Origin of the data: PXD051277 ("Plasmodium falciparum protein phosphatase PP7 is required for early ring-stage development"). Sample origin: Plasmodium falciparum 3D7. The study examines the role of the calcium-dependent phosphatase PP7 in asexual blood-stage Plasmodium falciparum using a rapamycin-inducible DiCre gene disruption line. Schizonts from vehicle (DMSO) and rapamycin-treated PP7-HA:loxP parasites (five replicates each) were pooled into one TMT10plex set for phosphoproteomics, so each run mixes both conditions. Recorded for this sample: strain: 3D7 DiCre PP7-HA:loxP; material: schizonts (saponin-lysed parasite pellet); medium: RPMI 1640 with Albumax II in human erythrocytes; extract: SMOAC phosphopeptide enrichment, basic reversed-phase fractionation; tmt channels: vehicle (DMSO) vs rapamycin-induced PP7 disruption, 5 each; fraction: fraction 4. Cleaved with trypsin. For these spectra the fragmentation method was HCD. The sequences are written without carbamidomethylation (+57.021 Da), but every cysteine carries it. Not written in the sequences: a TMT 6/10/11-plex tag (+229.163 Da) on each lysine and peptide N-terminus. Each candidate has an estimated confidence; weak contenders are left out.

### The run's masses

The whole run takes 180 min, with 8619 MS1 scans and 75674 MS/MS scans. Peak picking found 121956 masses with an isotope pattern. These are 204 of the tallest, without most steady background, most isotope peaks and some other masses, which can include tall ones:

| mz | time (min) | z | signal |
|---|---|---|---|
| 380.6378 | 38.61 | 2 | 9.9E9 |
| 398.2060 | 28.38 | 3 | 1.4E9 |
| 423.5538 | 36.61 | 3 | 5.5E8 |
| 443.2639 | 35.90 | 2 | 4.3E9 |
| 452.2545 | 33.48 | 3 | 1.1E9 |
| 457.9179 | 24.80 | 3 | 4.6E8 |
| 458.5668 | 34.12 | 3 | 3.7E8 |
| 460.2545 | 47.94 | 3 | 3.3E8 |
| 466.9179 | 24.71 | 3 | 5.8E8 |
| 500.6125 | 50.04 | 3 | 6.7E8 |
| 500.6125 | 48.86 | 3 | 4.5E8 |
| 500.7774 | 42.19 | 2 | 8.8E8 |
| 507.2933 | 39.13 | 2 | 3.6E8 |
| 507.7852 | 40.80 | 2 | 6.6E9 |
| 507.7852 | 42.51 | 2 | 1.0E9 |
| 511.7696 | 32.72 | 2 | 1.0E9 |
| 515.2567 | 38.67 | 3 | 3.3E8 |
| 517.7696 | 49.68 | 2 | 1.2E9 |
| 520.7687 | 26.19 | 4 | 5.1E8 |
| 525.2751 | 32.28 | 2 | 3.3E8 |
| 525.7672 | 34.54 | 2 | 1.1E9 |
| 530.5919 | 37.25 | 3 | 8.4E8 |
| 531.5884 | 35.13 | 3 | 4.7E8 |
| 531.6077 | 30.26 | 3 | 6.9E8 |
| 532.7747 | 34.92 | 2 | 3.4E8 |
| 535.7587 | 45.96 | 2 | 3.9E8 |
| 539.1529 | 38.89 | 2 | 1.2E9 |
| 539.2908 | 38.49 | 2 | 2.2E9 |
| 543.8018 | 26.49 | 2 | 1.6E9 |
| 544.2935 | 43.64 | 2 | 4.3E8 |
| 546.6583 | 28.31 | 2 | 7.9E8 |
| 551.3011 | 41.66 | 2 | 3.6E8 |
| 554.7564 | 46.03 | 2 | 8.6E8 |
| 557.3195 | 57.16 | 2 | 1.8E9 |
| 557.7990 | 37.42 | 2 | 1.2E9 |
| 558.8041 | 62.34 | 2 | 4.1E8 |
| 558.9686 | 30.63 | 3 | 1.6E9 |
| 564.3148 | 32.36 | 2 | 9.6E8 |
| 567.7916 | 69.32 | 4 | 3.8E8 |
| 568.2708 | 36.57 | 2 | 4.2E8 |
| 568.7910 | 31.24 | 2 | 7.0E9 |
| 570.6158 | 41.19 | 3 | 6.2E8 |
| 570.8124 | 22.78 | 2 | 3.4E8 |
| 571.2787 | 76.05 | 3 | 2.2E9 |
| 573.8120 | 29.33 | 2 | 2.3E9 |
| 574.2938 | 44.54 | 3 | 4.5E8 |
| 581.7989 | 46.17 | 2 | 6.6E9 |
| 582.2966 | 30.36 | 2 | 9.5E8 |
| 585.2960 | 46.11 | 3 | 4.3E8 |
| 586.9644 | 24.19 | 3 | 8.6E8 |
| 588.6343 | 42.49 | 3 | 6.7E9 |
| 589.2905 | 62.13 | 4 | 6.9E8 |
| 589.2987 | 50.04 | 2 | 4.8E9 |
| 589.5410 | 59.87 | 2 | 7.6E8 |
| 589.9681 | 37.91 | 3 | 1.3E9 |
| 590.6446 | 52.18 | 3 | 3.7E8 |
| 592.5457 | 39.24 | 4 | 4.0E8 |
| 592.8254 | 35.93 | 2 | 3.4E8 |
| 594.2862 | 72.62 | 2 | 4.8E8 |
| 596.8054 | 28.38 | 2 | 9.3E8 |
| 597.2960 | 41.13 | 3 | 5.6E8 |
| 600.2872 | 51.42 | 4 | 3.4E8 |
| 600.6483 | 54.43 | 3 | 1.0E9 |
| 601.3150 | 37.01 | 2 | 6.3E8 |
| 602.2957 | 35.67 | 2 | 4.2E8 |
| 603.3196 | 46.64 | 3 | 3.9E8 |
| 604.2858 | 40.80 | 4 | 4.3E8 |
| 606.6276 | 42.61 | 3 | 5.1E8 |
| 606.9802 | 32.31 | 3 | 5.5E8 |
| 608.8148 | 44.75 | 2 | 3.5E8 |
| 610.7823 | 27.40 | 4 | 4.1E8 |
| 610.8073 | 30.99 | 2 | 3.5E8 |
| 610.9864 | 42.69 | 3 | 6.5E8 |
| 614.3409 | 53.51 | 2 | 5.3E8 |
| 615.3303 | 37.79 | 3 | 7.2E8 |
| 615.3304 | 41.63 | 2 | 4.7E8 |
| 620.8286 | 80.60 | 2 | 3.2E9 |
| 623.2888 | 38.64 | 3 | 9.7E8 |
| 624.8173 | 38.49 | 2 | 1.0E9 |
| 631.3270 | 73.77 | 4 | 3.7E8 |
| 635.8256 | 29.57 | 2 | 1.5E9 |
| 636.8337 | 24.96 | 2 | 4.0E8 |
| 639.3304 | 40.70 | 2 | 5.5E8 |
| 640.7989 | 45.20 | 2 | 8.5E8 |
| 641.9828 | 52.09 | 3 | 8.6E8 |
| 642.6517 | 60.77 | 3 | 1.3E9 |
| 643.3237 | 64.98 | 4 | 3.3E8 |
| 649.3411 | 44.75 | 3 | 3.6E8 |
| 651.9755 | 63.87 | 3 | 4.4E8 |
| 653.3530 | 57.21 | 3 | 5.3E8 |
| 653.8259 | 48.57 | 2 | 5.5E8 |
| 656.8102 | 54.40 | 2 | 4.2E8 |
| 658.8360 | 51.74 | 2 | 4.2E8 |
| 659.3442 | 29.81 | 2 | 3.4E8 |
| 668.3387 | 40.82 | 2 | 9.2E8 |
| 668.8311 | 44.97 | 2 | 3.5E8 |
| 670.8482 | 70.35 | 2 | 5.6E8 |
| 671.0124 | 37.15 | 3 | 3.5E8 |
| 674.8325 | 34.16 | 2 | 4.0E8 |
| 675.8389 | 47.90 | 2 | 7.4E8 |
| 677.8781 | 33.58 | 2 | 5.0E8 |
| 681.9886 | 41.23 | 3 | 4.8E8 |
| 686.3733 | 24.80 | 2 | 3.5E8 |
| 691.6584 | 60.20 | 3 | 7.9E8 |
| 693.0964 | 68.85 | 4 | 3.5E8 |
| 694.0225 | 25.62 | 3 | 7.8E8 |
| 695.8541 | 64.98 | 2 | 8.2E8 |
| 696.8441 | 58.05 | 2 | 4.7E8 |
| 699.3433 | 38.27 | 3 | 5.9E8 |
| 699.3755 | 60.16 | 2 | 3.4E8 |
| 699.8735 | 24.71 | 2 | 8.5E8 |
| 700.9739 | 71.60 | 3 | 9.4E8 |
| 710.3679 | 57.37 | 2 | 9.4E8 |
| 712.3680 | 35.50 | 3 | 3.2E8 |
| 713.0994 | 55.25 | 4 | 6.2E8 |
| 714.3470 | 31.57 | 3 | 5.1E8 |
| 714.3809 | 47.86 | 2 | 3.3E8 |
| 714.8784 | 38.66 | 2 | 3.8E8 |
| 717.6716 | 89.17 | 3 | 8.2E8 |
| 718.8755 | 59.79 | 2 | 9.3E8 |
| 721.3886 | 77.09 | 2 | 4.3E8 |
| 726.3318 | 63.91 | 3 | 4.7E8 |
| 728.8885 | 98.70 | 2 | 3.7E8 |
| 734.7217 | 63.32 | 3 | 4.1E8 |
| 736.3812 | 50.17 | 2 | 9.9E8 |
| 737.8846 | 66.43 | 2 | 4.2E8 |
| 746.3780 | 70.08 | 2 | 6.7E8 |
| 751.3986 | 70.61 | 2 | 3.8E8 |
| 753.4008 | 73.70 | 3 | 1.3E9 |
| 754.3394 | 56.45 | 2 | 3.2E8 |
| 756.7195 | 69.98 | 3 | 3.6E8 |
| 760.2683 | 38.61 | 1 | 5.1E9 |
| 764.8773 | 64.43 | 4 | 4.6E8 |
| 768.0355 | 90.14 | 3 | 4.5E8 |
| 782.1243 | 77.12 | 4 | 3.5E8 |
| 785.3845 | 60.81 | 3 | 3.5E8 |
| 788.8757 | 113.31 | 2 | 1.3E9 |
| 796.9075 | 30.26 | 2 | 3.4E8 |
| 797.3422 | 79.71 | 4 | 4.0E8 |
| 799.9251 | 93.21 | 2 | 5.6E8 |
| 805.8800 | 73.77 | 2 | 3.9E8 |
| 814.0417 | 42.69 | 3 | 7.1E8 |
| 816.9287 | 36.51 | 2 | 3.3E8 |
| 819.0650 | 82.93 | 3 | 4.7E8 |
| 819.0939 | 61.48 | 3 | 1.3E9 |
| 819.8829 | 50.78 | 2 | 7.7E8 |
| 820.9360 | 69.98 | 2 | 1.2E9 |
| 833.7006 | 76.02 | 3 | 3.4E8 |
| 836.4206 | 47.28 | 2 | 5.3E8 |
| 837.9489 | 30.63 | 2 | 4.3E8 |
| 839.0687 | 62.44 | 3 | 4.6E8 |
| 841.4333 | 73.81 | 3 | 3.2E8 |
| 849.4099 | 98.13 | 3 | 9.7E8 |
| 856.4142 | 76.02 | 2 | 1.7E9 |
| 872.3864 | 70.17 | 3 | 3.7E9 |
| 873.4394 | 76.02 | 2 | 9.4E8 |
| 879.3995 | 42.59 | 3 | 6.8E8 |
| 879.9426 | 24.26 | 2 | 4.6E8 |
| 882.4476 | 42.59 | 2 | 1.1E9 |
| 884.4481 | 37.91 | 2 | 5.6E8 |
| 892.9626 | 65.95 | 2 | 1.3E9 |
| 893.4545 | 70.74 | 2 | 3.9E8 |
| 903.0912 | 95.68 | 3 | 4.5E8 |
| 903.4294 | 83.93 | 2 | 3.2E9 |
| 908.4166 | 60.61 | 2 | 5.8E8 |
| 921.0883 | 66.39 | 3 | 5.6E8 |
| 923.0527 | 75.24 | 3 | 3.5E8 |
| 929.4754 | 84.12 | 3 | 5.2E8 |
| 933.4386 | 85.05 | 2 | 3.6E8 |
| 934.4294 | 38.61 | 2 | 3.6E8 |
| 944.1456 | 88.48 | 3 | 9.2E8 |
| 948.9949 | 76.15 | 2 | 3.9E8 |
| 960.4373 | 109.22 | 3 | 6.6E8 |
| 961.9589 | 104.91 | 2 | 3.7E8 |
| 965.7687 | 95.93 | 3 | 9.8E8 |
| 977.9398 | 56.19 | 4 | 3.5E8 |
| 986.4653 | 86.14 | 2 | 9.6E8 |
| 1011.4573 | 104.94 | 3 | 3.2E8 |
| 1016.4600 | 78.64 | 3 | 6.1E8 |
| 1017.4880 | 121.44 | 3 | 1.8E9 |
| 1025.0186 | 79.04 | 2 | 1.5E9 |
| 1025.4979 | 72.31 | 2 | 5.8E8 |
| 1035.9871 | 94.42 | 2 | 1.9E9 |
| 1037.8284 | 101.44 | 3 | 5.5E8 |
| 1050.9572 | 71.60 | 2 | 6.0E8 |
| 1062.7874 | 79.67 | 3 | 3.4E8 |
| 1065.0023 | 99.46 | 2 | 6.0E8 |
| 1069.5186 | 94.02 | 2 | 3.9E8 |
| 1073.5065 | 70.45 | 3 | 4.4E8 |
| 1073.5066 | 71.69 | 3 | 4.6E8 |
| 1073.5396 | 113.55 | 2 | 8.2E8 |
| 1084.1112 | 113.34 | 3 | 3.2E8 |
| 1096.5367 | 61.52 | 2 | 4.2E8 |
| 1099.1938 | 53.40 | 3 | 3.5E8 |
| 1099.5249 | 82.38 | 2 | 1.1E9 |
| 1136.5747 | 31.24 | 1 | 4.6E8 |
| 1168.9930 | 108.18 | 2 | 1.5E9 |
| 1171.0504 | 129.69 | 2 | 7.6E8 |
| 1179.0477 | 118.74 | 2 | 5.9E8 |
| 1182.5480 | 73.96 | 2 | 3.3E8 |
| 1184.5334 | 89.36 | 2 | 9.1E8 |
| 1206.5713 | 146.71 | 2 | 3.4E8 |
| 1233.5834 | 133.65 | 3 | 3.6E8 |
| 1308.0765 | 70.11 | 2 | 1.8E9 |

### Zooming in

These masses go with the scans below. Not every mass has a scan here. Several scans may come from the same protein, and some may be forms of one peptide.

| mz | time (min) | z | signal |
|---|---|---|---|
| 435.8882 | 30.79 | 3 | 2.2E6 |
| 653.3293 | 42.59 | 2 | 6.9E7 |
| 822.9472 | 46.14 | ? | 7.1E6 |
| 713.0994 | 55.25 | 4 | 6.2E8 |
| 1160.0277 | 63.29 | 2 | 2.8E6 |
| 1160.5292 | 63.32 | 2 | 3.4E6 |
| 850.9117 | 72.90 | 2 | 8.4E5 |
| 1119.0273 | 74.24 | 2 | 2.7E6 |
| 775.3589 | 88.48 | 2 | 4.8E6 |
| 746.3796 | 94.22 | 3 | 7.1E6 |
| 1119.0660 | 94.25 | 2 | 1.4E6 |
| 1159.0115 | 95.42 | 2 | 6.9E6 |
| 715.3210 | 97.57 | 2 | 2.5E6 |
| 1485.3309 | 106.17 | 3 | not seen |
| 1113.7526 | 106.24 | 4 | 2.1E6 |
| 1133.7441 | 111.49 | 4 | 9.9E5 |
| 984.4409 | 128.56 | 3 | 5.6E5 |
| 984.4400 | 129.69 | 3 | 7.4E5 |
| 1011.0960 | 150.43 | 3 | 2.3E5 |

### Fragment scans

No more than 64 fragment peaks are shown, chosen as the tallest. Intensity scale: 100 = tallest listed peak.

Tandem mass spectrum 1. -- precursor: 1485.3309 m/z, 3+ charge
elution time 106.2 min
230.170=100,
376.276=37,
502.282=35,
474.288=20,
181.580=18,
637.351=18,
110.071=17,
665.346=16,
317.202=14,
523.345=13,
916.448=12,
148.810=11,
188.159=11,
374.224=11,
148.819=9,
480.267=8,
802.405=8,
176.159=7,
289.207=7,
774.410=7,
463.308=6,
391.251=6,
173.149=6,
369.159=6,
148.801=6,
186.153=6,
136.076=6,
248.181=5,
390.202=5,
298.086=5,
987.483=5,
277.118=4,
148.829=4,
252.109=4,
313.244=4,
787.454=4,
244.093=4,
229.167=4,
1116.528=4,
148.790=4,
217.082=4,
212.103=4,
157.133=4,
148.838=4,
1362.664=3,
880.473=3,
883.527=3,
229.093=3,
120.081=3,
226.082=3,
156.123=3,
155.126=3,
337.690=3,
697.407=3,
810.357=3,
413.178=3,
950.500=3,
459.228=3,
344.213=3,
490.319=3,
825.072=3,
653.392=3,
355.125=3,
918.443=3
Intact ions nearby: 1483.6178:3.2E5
Candidate sequences:
1) SGQYHNAEEEGGEIFEIS[+79.9663]RN[+0.9840]ECNIPSNNSNNEFK picked at isotope +1, probability 15%
2) SGQYHNAEEEGGEIFEIS[+79.9663]RNECNIPSN[+0.9840]NSNNEFK picked at isotope +1, probability 15%
3) SGQYHNAEEEGGEIFEISRNECNIPS[+79.9663]NNSNNEFK picked at isotope +2, probability 15%
4) SGQYHNAEEEGGEIFEIS[+79.9663]RNECN[+0.9840]IPSNNSNNEFK picked at isotope +1, probability 10%
From: Uncharacterized protein (PF3D7_1451200, Q8IKW4), if the peptide is right
Peak labels (first sequence): 376.28 y1 +K, 523.35 y2 +F, 880.47 y5 +NNE, 317.20 b1 +S, 374.22 b2 +G, 502.28 b3 +Q, 665.35 b4 +Y, 802.41 b5 +H, 916.45 b6 +N, 987.48 b7 +A, 1116.53 b8 +E, 289.21 a1, 474.29 a3, 637.35 a4, 774.41 a5, 226.08 internal EGG-H2O, 244.09 internal EGG, 390.20 internal EIF, 413.18 internal PSNN, 110.07 imm(H), 120.08 imm(F), 136.08 imm(Y), 230.17 cleaved tag

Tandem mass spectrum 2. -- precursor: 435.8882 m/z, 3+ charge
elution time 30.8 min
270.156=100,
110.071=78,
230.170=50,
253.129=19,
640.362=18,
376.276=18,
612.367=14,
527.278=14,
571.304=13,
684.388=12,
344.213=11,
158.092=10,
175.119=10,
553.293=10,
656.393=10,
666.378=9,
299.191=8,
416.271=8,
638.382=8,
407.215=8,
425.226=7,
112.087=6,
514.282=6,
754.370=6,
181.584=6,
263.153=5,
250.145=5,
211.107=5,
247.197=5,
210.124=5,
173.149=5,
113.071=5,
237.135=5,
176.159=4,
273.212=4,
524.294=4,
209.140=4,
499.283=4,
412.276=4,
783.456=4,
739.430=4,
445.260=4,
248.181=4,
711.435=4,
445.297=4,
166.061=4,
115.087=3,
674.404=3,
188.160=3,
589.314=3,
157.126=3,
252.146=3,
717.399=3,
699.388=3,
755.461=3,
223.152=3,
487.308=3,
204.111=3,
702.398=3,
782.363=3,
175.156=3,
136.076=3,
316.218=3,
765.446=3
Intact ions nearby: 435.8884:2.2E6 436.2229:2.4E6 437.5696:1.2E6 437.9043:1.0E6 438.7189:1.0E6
Candidate sequences:
1) SLGEM[+15.9949]S[+79.9663]K, probability 85%
From: mRNA-decapping enzyme 2, putative (PF3D7_1308900, Q8IEM5)
Peak labels: 376.28 y1 +K, 487.31 b3 +SLG, 445.30 y2-H3PO4, 223.15 y2-H3PO4++, 412.28 b2-H2O, 699.39 b5-CH4SO, 230.17 cleaved tag

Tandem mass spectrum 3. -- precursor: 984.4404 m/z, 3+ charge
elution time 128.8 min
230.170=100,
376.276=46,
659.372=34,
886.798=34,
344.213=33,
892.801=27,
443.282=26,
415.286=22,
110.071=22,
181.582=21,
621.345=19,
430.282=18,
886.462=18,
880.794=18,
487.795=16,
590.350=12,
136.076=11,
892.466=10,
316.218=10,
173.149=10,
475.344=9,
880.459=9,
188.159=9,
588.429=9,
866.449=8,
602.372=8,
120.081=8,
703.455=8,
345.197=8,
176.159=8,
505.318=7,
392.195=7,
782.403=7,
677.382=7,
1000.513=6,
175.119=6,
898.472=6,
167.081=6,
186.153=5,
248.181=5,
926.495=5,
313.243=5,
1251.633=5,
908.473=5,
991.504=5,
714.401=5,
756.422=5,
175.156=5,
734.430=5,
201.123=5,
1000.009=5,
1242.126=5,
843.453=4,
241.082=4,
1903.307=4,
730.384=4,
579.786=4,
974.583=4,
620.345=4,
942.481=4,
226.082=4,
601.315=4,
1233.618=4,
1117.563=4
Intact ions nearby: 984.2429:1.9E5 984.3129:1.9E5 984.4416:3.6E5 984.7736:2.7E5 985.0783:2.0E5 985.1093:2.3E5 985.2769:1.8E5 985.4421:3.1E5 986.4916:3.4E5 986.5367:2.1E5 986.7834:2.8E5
Candidate sequences:
1) NVFSPS[+79.9663]T[+79.9663]S[+79.9663]VSNICDDRDIVK, probability 55%
2) NVFS[+79.9663]PST[+79.9663]S[+79.9663]VSNICDDRDIVK, probability 25%
3) NVFSPS[+79.9663]T[+79.9663]SVS[+79.9663]NICDDRDIVK, probability 5%
Localization is not certain.
From: mRNA-decapping enzyme 2, putative (PF3D7_1308900, Q8IEM5)
Peak labels (first sequence): 376.28 y1 +K, 475.34 y2 +V, 588.43 y3 +I, 703.46 y4 +D, 430.28 y5++ +R, 974.58 y6 +D, 487.80 y6++, 782.40 y11++, 344.21 b1 +N, 443.28 b2 +V, 590.35 b3 +F, 677.38 b4 +S, 866.45 y13-H3PO4++, 659.37 b4-H2O, 756.42 b5-H2O, 843.45 b6-H3PO4, 316.22 a1, 415.29 a2, 120.08 imm(F), 230.17 cleaved tag

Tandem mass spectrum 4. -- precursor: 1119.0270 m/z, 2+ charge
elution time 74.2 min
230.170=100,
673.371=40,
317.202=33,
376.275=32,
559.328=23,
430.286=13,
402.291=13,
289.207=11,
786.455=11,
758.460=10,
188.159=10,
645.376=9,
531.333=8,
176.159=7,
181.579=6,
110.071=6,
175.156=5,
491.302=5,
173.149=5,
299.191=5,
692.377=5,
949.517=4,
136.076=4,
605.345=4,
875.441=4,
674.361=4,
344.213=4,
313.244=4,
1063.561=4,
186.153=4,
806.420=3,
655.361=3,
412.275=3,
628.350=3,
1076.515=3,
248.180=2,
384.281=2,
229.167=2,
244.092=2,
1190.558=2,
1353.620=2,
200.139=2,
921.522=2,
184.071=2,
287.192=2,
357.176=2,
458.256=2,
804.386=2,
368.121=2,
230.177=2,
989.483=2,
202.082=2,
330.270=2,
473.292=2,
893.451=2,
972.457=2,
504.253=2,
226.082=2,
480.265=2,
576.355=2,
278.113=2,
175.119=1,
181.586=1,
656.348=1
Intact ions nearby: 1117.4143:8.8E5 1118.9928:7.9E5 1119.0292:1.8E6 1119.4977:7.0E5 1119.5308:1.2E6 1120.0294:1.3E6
Candidate sequences:
1) SIENIYNSNS[+79.9663]NSNDK, probability 50%
2) SIENIYNS[+79.9663]NSNSNDK, probability 45%
Localization is not certain.
From: Uncharacterized protein (PF3D7_1451200, Q8IKW4)
Peak labels (first sequence): 376.28 y1 +K, 491.30 y2 +D, 605.35 y3 +N, 692.38 y4 +S, 806.42 y5 +N, 317.20 b1 +S, 430.29 b2 +I, 559.33 b3 +E, 673.37 b4 +N, 786.46 b5 +I, 949.52 b6 +Y, 1063.56 b7 +N, 473.29 y2-H2O, 674.36 y4-H2O, 875.44 y6-H3PO4, 989.48 y7-H3PO4, 1076.52 y8-H3PO4, 1190.56 y9-H3PO4, 1353.62 y10-H3PO4, 412.28 b2-H2O, 655.36 b4-H2O, 656.35 b4-NH3, 289.21 a1, 402.29 a2, 531.33 a3, 645.38 a4, 758.46 a5, 921.52 a6, 184.07 internal NS-H2O, 202.08 internal NS, 226.08 internal EN-H2O, 244.09 internal EN, 278.11 internal YN, 357.18 internal IEN, 136.08 imm(Y), 230.17 cleaved tag

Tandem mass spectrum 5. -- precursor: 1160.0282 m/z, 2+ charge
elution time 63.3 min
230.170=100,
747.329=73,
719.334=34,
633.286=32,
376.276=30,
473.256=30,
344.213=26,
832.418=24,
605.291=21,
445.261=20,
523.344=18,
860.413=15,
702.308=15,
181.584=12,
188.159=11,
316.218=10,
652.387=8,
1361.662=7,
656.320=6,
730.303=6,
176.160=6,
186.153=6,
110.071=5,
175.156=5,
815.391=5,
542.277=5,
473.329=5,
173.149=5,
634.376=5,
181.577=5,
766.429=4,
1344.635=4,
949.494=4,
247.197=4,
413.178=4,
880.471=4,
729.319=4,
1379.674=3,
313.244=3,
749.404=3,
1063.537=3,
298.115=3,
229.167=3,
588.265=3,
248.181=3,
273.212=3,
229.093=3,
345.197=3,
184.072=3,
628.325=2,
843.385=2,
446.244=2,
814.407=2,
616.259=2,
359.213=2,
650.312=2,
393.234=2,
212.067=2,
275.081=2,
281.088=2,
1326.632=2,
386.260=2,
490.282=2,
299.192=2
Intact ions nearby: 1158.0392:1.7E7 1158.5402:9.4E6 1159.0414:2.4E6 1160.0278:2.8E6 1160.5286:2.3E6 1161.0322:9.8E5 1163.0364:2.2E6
Candidate sequences:
1) NECNIPSNNS[+79.9663]NNEFK, probability 95%
From: Uncharacterized protein (PF3D7_1451200, Q8IKW4)
Peak labels: 376.28 y1 +K, 523.34 y2 +F, 652.39 y3 +E, 766.43 y4 +N, 880.47 y5 +N, 344.21 b1 +N, 473.26 b2 +E, 633.29 b3 +C, 747.33 b4 +N, 860.41 b5 +I, 634.38 y3-H2O, 749.40 y4-NH3, 949.49 y6-H3PO4, 1063.54 y7-H3PO4, 1361.66 y10-H3PO4, 616.26 b3-NH3, 729.32 b4-H2O, 730.30 b4-NH3, 843.39 b5-NH3, 316.22 a1, 445.26 a2, 605.29 a3, 719.33 a4, 832.42 a5, 229.09 internal NN, 275.08 internal CN, 413.18 internal PSNN, 230.17 cleaved tag

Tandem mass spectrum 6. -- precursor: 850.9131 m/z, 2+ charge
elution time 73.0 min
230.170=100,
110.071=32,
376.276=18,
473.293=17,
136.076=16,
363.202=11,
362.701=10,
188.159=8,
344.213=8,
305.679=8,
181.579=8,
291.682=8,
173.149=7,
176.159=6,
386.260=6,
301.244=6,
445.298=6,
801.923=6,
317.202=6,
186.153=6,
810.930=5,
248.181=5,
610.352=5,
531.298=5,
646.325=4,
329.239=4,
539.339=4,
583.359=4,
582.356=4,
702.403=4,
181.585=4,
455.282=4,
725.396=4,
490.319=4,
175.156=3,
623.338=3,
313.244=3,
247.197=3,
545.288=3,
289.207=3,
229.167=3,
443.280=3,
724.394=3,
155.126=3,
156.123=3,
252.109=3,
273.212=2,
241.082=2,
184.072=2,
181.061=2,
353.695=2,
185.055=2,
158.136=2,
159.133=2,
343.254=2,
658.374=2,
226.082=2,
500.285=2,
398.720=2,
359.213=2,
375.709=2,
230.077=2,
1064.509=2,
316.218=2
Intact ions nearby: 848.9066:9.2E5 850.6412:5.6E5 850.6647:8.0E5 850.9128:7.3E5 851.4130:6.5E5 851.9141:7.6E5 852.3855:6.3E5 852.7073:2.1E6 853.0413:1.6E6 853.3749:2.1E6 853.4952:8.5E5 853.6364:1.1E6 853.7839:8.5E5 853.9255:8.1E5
Candidate sequences:
1) SVDDS[+79.9663]SVYYK, probability 65%
2) SVDDSS[+79.9663]VYYK, probability 30%
Localization is not certain.
From: mRNA-decapping enzyme 2, putative (PF3D7_1308900, Q8IEM5)
Peak labels (first sequence): 376.28 y1 +K, 539.34 y2 +Y, 702.40 y3 +Y, 317.20 b1 +S, 531.30 b3 +VD, 646.33 b4 +D, 1064.51 b8-H3PO4, 289.21 a1, 801.92 precursor-H3PO4++, 136.08 imm(Y), 230.17 cleaved tag

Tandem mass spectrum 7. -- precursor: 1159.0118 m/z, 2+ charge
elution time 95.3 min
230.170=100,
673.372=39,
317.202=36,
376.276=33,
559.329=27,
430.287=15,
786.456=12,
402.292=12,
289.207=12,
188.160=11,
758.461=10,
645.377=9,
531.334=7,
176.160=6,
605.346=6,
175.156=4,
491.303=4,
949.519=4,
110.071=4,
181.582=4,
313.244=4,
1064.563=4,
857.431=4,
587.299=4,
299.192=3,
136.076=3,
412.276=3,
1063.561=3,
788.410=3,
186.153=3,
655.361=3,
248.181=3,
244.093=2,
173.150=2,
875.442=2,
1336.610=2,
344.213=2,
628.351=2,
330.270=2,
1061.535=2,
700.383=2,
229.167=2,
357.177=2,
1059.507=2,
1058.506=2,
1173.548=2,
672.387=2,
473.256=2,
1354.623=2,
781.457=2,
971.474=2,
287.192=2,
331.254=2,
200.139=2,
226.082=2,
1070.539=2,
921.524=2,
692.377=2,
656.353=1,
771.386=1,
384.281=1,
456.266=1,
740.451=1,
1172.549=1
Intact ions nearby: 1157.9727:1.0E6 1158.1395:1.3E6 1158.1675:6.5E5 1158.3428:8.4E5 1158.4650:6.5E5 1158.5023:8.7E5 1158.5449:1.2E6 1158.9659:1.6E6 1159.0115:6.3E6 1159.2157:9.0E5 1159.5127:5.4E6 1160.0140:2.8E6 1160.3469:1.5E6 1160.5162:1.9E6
Candidate sequences:
1) SIENIYNS[+79.9663]NS[+79.9663]NSNDK, probability 85%
2) SIENIYNS[+79.9663]NSNS[+79.9663]NDK, probability 10%
Localization is not certain.
From: Uncharacterized protein (PF3D7_1451200, Q8IKW4)
Peak labels (first sequence): 376.28 y1 +K, 491.30 y2 +D, 605.35 y3 +N, 692.38 y4 +S, 317.20 b1 +S, 430.29 b2 +I, 559.33 b3 +E, 673.37 b4 +N, 786.46 b5 +I, 949.52 b6 +Y, 1063.56 b7 +N, 788.41 y5-H2O, 875.44 y6-H3PO4, 412.28 b2-H2O, 655.36 b4-H2O, 289.21 a1, 402.29 a2, 531.33 a3, 645.38 a4, 758.46 a5, 921.52 a6, 226.08 internal EN-H2O, 244.09 internal EN, 357.18 internal IEN, 136.08 imm(Y), 230.17 cleaved tag, 1064.56 b7 isotope

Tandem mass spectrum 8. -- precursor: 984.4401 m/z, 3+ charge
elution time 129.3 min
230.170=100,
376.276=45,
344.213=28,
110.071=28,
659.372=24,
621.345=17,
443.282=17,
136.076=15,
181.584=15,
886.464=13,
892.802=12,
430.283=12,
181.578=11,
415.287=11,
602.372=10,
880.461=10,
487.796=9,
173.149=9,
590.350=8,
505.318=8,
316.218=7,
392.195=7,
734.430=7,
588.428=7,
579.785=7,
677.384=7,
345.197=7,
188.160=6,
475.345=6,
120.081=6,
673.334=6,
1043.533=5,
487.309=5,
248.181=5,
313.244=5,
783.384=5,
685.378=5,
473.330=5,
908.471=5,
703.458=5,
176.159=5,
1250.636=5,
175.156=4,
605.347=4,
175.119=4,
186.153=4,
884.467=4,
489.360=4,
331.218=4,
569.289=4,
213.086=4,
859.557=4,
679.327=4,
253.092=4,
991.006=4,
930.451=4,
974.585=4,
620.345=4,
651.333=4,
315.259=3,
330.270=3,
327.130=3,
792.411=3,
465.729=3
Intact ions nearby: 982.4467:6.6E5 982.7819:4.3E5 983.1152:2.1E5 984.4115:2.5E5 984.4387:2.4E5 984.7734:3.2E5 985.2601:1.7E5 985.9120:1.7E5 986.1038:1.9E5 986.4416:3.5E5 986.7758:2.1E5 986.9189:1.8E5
Candidate sequences:
1) NVFSPS[+79.9663]TS[+79.9663]VS[+79.9663]NICDDRDIVK, probability 15%
2) NVFSPS[+79.9663]T[+79.9663]SVS[+79.9663]NICDDRDIVK, probability 15%
3) NVFSPS[+79.9663]T[+79.9663]S[+79.9663]VSNICDDRDIVK, probability 15%
4) NVFSPST[+79.9663]S[+79.9663]VS[+79.9663]NICDDRDIVK, probability 10%
Localization is not certain.
From: mRNA-decapping enzyme 2, putative (PF3D7_1308900, Q8IEM5), if the peptide is right
Peak labels (first sequence): 376.28 y1 +K, 475.35 y2 +V, 588.43 y3 +I, 703.46 y4 +D, 859.56 y5 +R, 430.28 y5++, 974.59 y6 +D, 487.80 y6++, 344.21 b1 +N, 443.28 b2 +V, 590.35 b3 +F, 677.38 b4 +S, 659.37 b4-H2O, 316.22 a1, 415.29 a2, 120.08 imm(F), 230.17 cleaved tag

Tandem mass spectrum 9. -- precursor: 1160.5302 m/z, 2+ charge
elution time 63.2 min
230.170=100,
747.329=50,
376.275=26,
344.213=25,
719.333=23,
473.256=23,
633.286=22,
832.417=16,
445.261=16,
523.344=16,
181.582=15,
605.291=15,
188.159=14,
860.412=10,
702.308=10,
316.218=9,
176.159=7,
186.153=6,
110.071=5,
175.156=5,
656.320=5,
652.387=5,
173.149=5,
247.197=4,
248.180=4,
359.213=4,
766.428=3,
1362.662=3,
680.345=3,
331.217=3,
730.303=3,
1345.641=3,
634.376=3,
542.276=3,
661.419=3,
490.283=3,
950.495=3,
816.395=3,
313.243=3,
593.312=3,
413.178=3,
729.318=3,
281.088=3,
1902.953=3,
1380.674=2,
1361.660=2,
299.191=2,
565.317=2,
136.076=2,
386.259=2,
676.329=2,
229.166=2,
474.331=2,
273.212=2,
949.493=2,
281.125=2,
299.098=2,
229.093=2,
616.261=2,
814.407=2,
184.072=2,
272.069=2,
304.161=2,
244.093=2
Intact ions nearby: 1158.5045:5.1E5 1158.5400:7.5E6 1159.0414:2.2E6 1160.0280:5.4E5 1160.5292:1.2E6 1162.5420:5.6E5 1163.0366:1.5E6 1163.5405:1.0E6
Candidate sequences:
1) NECNIPSNNS[+79.9663]NNEFK picked at isotope +1, probability 85%
2) NECNIPS[+79.9663]NNSNNEFK picked at isotope +1, probability 10%
Localization is not certain.
From: Uncharacterized protein (PF3D7_1451200, Q8IKW4)
Peak labels (first sequence): 376.28 y1 +K, 523.34 y2 +F, 652.39 y3 +E, 766.43 y4 +N, 344.21 b1 +N, 473.26 b2 +E, 633.29 b3 +C, 747.33 b4 +N, 860.41 b5 +I, 634.38 y3-H2O, 949.49 y6-H3PO4, 1361.66 y10-H3PO4, 616.26 b3-NH3, 729.32 b4-H2O, 730.30 b4-NH3, 316.22 a1, 445.26 a2, 605.29 a3, 719.33 a4, 832.42 a5, 229.09 internal NN, 244.09 internal NE, 413.18 internal PSNN, 230.17 cleaved tag, 950.50 y6-H3PO4 isotope, 1362.66 y10-H3PO4 isotope

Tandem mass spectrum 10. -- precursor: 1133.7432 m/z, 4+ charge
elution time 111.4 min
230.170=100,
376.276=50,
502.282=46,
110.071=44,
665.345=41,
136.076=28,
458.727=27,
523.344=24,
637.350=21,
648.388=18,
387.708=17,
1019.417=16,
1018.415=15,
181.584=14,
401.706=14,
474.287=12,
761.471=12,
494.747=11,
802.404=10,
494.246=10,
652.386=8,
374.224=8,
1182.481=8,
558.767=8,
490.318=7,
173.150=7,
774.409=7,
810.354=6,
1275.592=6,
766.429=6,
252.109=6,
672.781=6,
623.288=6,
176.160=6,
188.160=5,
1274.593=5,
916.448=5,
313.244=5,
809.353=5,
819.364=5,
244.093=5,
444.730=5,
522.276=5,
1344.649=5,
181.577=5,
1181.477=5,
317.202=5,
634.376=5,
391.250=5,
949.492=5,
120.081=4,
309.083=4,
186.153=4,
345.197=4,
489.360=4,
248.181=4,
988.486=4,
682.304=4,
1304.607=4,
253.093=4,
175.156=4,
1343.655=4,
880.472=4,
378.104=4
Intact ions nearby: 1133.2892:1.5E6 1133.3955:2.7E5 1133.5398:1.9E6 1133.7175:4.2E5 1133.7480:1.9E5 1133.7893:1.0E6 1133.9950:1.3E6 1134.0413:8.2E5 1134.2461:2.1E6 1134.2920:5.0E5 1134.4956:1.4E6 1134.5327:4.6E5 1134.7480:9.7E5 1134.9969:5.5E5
Relative to scan 5, the neutral mass is about 2212.90 Da heavier. The peaks in common include scan 5's y1, y2, y3, y4 and y5.
Candidate sequences:
1) SGQYHNAEEEGGEIFEISRNECNIPS[+79.9663]NNS[+79.9663]NNEFK, probability 55%
2) SGQYHNAEEEGGEIFEIS[+79.9663]RNECNIPSNNS[+79.9663]NNEFK, probability 35%
3) SGQYHNAEEEGGEIFEIS[+79.9663]RNECNIPS[+79.9663]NNSNNEFK, probability 5%
Localization is not certain.
From: Uncharacterized protein (PF3D7_1451200, Q8IKW4)
Peak labels (first sequence): 376.28 y1 +K, 523.34 y2 +F, 652.39 y3 +E, 766.43 y4 +N, 880.47 y5 +N, 317.20 b1 +S, 374.22 b2 +G, 502.28 b3 +Q, 665.35 b4 +Y, 802.40 b5 +H, 401.71 b5++, 916.45 b6 +N, 458.73 b6++, 494.25 b7++ +A, 558.77 b8++ +E, 623.29 b9++ +E, 809.35 b13++, 634.38 y3-H2O, 949.49 y6-H3PO4, 474.29 a3, 637.35 a4, 774.41 a5, 244.09 internal NE, 252.11 internal HN, 110.07 imm(H), 120.08 imm(F), 136.08 imm(Y), 230.17 cleaved tag, 494.75 b7++ isotope

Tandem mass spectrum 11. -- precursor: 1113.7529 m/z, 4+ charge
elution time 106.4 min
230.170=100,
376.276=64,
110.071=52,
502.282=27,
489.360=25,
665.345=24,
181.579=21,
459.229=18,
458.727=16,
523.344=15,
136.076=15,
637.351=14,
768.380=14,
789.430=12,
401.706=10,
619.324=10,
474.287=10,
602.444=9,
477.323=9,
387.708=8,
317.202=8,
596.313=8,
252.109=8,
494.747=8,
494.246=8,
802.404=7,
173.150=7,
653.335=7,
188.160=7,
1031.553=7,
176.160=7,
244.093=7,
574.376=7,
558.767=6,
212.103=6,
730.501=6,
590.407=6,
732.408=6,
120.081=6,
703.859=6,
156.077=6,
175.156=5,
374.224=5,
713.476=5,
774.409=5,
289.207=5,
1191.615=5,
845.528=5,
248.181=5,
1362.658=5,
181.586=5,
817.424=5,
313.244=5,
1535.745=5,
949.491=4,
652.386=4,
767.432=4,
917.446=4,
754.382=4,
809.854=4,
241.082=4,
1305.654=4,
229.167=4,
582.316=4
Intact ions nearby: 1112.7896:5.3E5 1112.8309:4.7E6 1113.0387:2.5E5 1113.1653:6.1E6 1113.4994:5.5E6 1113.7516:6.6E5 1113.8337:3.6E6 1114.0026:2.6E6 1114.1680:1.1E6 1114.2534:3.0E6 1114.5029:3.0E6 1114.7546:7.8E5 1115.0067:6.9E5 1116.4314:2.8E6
Relative to scan 5, this peptide measures about 2132.94 Da heavier. The peaks in common include that scan's y1, y2 and y3.
Candidate sequences:
1) SGQYHNAEEEGGEIFEISRNECNIPSNNS[+79.9663]NNEFK, probability 65%
2) SGQYHNAEEEGGEIFEIS[+79.9663]RNECNIPSNNSNNEFK, probability 15%
3) SGQYHNAEEEGGEIFEISRNECNIPS[+79.9663]NNSNNEFK, probability 10%
Localization is not certain.
From: Uncharacterized protein (PF3D7_1451200, Q8IKW4)
Peak labels (first sequence): 376.28 y1 +K, 523.34 y2 +F, 652.39 y3 +E, 317.20 b1 +S, 374.22 b2 +G, 502.28 b3 +Q, 665.35 b4 +Y, 802.40 b5 +H, 401.71 b5++, 458.73 b6++ +N, 494.25 b7++ +A, 558.77 b8++ +E, 949.49 y6-H3PO4, 289.21 a1, 474.29 a3, 637.35 a4, 774.41 a5, 244.09 internal EGG, 110.07 imm(H), 120.08 imm(F), 136.08 imm(Y), 230.17 cleaved tag, 459.23 b6++ isotope, 494.75 b7++ isotope

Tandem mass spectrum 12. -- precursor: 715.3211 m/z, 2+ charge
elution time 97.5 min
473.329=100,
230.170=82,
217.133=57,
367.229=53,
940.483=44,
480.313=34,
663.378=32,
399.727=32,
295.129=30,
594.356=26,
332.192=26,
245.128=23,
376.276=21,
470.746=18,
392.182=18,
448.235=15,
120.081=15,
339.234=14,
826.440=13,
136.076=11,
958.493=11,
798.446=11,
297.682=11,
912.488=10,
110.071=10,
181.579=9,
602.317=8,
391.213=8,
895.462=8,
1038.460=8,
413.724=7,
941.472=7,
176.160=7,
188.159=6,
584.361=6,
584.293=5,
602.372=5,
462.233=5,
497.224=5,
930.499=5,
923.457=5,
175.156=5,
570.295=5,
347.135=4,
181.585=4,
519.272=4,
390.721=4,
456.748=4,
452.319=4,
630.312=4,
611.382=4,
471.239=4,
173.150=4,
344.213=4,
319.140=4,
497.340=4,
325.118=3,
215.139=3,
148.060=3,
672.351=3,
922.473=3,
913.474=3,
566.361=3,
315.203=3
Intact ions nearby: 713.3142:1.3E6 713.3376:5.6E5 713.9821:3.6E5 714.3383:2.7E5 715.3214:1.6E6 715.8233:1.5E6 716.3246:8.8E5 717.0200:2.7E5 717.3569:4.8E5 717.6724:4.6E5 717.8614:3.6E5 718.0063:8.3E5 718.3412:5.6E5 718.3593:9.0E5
Candidate sequences:
1) HLNS[+79.9663]YNPFE, probability 99%
From: mRNA-decapping enzyme 2, putative (PF3D7_1308900, Q8IEM5)
Peak labels: 148.06 y1 +E, 295.13 y2 +F, 392.18 y3 +P, 367.23 b1 +H, 480.31 b2 +L, 594.36 b3 +N, 1038.46 b6 +S[+79.9663]YN, 663.38 b4-H3PO4, 332.19 b4-H3PO4++, 826.44 b5-H3PO4, 413.72 b5-H3PO4++, 940.48 b6-H3PO4, 470.75 b6-H3PO4++, 519.27 b7-H3PO4++, 339.23 a1, 452.32 a2, 566.36 a3, 217.13 internal PF-CO, 245.13 internal PF, 110.07 imm(H), 120.08 imm(F), 136.08 imm(Y), 230.17 cleaved tag

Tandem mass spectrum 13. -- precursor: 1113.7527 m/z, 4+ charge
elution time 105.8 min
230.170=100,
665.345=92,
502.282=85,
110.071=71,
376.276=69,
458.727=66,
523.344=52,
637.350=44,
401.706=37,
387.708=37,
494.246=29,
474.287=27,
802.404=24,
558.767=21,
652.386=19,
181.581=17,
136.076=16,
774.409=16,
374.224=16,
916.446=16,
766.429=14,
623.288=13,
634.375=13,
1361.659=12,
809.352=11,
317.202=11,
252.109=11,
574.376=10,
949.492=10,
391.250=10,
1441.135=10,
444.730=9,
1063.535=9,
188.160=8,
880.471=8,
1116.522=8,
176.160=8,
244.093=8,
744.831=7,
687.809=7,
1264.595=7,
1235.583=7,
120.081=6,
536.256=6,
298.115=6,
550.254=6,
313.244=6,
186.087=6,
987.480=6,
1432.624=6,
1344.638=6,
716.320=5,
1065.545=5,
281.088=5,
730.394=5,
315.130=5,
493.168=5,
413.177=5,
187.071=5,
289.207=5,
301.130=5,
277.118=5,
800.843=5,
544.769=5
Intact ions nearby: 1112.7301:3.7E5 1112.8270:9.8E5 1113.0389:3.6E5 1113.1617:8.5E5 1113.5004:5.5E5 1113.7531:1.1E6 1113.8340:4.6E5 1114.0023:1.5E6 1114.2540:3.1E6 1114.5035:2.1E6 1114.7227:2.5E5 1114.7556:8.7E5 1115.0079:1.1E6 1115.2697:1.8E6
Relative to scan 5, this peptide measures about 2132.94 Da heavier. Recurring here: scan 5's y1, y2, y3, y4 and y5.
Candidate sequences:
1) SGQYHNAEEEGGEIFEISRNECNIPSNNS[+79.9663]NNEFK, probability 95%
From: Uncharacterized protein (PF3D7_1451200, Q8IKW4)
Peak labels: 376.28 y1 +K, 523.34 y2 +F, 652.39 y3 +E, 766.43 y4 +N, 880.47 y5 +N, 317.20 b1 +S, 374.22 b2 +G, 502.28 b3 +Q, 665.35 b4 +Y, 802.40 b5 +H, 401.71 b5++, 916.45 b6 +N, 458.73 b6++, 987.48 b7 +A, 494.25 b7++, 1116.52 b8 +E, 558.77 b8++, 623.29 b9++ +E, 687.81 b10++ +E, 716.32 b11++ +G, 744.83 b12++ +G, 809.35 b13++ +E, 634.38 y3-H2O, 949.49 y6-H3PO4, 1063.54 y7-H3PO4, 1361.66 y10-H3PO4, 550.25 b8-NH3++, 800.84 b13-NH3++, 289.21 a1, 474.29 a3, 637.35 a4, 774.41 a5, 186.09 internal GQ, 187.07 internal EG, 244.09 internal NE, 252.11 internal HN, 277.12 internal FE, 301.13 internal YH, 315.13 internal NAE, 413.18 internal PSNN, 110.07 imm(H), 120.08 imm(F), 136.08 imm(Y), 230.17 cleaved tag

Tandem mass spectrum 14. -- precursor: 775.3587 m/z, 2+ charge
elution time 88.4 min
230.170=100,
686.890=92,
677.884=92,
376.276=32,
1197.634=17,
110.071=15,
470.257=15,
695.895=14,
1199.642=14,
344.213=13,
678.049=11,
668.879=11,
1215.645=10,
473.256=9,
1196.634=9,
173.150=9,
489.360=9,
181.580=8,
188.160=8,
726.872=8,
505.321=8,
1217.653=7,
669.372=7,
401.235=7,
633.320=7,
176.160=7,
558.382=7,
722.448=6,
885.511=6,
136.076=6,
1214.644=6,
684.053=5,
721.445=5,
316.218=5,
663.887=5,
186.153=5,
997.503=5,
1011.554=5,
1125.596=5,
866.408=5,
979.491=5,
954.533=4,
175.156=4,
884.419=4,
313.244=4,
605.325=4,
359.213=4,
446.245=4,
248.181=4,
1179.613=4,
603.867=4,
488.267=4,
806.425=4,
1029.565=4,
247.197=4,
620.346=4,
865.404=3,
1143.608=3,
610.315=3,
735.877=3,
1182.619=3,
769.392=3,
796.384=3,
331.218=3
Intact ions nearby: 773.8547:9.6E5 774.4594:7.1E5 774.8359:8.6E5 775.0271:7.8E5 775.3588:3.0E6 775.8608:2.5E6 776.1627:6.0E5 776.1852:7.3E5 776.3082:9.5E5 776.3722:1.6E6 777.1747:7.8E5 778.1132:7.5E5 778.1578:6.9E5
Candidate sequences:
1) NGS[+79.9663]YYS[+79.9663]LK, probability 99%
From: mRNA-decapping enzyme 2, putative (PF3D7_1308900, Q8IEM5)
Peak labels: 376.28 y1 +K, 489.36 y2 +L, 344.21 b1 +N, 401.24 b2 +G, 558.38 y3-H3PO4, 721.45 y4-H3PO4, 470.26 b3-H3PO4, 633.32 b4-H3PO4, 796.38 b5-H3PO4, 316.22 a1, 136.08 imm(Y), 230.17 cleaved tag

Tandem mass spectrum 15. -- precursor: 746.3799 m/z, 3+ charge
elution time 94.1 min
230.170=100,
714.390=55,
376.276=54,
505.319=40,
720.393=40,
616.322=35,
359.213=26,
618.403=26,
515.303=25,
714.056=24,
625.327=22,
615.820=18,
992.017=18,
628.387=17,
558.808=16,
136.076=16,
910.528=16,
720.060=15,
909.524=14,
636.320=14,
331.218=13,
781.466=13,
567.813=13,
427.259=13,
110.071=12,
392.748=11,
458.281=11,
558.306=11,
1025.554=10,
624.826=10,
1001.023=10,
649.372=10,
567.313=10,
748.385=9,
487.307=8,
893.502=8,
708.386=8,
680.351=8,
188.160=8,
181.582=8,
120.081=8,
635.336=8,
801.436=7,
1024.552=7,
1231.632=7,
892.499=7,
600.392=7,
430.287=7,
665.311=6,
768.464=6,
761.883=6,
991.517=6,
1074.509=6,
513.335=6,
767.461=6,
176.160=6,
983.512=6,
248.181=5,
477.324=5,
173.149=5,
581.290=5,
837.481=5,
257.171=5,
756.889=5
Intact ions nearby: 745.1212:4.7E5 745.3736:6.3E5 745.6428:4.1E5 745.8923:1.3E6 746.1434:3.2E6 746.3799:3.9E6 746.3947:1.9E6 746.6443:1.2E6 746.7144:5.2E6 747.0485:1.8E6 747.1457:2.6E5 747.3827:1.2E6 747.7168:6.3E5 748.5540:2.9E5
Candidate sequences:
1) EVGLRS[+79.9663]FDDQYIEK, probability 99%
From: mRNA-decapping enzyme 2, putative (PF3D7_1308900, Q8IEM5)
Peak labels: 376.28 y1 +K, 505.32 y2 +E, 618.40 y3 +I, 781.47 y4 +Y, 909.52 y5 +Q, 1024.55 y6 +D, 359.21 b1 +E, 458.28 b2 +V, 515.30 b3 +G, 628.39 b4 +L, 392.75 b5++ +R, 600.39 y3-H2O, 892.50 y5-NH3, 767.46 b5-NH3, 427.26 b6-H3PO4++, 558.31 b8-H3PO4++, 615.82 b9-H3PO4++, 331.22 a1, 430.29 a2, 487.31 a3, 120.08 imm(F), 136.08 imm(Y), 230.17 cleaved tag, 910.53 y5 isotope

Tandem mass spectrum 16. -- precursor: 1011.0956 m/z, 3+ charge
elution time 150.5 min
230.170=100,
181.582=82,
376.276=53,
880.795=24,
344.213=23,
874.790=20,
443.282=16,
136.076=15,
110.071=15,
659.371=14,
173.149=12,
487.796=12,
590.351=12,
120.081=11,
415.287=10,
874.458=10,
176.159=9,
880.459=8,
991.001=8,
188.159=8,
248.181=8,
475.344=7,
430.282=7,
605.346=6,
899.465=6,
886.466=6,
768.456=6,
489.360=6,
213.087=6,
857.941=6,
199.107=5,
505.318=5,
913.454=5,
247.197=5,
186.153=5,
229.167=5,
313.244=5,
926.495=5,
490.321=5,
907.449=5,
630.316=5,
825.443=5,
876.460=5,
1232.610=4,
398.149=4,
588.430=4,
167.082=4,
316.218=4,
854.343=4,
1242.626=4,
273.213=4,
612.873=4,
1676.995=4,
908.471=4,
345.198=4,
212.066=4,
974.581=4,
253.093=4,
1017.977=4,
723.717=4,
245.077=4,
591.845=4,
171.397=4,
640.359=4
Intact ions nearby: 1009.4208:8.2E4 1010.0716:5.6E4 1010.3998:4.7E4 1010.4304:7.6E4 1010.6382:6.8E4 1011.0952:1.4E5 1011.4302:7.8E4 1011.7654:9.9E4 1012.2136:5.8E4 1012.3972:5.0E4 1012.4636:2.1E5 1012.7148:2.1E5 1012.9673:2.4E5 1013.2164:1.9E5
Candidate sequences:
1) NVFS[+79.9663]PS[+79.9663]TS[+79.9663]VS[+79.9663]NICDDRDIVK, probability 25%
2) NVFS[+79.9663]PS[+79.9663]T[+79.9663]S[+79.9663]VSNICDDRDIVK, probability 25%
3) NVFS[+79.9663]PS[+79.9663]T[+79.9663]SVS[+79.9663]NICDDRDIVK, probability 20%
4) NVFS[+79.9663]PST[+79.9663]S[+79.9663]VS[+79.9663]NICDDRDIVK, probability 20%
Localization is not certain.
From: mRNA-decapping enzyme 2, putative (PF3D7_1308900, Q8IEM5)
Peak labels (first sequence): 376.28 y1 +K, 475.34 y2 +V, 588.43 y3 +I, 430.28 y5++ +RD, 974.58 y6 +D, 487.80 y6++, 344.21 b1 +N, 443.28 b2 +V, 590.35 b3 +F, 1232.61 y8-NH3, 659.37 b4-H3PO4, 316.22 a1, 415.29 a2, 120.08 imm(F), 230.17 cleaved tag

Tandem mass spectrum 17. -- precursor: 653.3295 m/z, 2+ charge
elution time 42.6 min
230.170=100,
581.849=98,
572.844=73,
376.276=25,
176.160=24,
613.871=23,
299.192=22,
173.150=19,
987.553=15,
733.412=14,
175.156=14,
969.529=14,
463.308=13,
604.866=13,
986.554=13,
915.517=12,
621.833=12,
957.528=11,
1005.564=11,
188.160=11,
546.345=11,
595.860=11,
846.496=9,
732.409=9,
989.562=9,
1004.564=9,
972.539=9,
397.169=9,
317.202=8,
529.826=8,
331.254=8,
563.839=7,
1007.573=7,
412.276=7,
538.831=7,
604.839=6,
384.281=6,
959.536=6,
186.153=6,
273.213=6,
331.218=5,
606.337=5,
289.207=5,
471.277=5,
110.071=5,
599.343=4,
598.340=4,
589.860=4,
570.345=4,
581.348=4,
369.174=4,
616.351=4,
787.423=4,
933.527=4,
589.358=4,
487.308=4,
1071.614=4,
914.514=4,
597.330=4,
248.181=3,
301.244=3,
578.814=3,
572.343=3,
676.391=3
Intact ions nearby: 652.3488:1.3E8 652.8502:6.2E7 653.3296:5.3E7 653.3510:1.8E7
Candidate sequences:
1) S[+79.9663]LGEM[+15.9949]SK, probability 85%
From: mRNA-decapping enzyme 2, putative (PF3D7_1308900, Q8IEM5)
Peak labels: 376.28 y1 +K, 463.31 y2 +S, 397.17 b1 +S[+79.9663], 546.35 y3-CH4SO, 732.41 y5-CH4SO, 412.28 b2-H3PO4, 598.34 b4-H3PO4, 369.17 a1, 230.17 cleaved tag

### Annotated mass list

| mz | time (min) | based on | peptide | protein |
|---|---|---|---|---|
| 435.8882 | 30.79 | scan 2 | SLGEM[+15.9949]S[+79.9663]K | mRNA-decapping enzyme 2, putative (Q8IEM5) |
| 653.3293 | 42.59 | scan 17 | S[+79.9663]LGEM[+15.9949]SK | mRNA-decapping enzyme 2, putative (Q8IEM5) |
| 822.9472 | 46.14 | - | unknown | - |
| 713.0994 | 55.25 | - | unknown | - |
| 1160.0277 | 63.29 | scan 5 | NECNIPSNNS[+79.9663]NNEFK | Uncharacterized protein (Q8IKW4) |
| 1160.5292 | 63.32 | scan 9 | NECNIPSNNS[+79.9663]NNEFK picked at isotope +1 (site uncertain) | Uncharacterized protein (Q8IKW4) |
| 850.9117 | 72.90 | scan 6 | SVDDS[+79.9663]SVYYK (site uncertain) | mRNA-decapping enzyme 2, putative (Q8IEM5) |
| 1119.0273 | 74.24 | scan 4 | SIENIYNSNS[+79.9663]NSNDK (site uncertain) | Uncharacterized protein (Q8IKW4) |
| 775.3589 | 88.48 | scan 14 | NGS[+79.9663]YYS[+79.9663]LK | mRNA-decapping enzyme 2, putative (Q8IEM5) |
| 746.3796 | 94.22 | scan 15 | EVGLRS[+79.9663]FDDQYIEK | mRNA-decapping enzyme 2, putative (Q8IEM5) |
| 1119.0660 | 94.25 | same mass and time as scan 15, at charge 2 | EVGLRS[+79.9663]FDDQYIEK | mRNA-decapping enzyme 2, putative (Q8IEM5) |
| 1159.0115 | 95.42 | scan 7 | SIENIYNS[+79.9663]NS[+79.9663]NSNDK (site uncertain) | Uncharacterized protein (Q8IKW4) |
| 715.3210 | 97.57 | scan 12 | HLNS[+79.9663]YNPFE | mRNA-decapping enzyme 2, putative (Q8IEM5) |
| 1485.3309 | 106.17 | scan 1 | SGQYHNAEEEGGEIFEIS[+79.9663]RN[+0.9840]ECNIPSNNSNNEFK picked at isotope +1 (only a guess) | Uncharacterized protein (Q8IKW4), if the peptide is right |
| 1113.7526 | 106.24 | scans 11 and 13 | SGQYHNAEEEGGEIFEISRNECNIPSNNS[+79.9663]NNEFK | Uncharacterized protein (Q8IKW4) |
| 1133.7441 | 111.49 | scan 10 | SGQYHNAEEEGGEIFEISRNECNIPS[+79.9663]NNS[+79.9663]NNEFK (site uncertain) | Uncharacterized protein (Q8IKW4) |
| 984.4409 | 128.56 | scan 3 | NVFSPS[+79.9663]T[+79.9663]S[+79.9663]VSNICDDRDIVK (site uncertain) | mRNA-decapping enzyme 2, putative (Q8IEM5) |
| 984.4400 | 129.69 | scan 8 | NVFSPS[+79.9663]TS[+79.9663]VS[+79.9663]NICDDRDIVK (only a guess) | mRNA-decapping enzyme 2, putative (Q8IEM5), if the peptide is right |
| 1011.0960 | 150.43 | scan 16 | NVFS[+79.9663]PS[+79.9663]TS[+79.9663]VS[+79.9663]NICDDRDIVK (site uncertain) | mRNA-decapping enzyme 2, putative (Q8IEM5) |

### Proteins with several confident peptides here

- Scans 2, 3, 6, 12, 14, 15, 16 and 17: 6 peptides of mRNA-decapping enzyme 2, putative (PF3D7_1308900, Q8IEM5). These scans cover residues 598-611, 649-658, 869-875, 880-887, 956-975 and 1165-1173 of its 1173 residues. Scan 8 may belong here too.
- Scans 4, 5, 7, 9, 10, 11 and 13: 3 peptides of Uncharacterized protein (PF3D7_1451200, Q8IKW4). These scans cover residues 767-781 and 808-841 of its 1504 residues. Scan 1 may belong here too.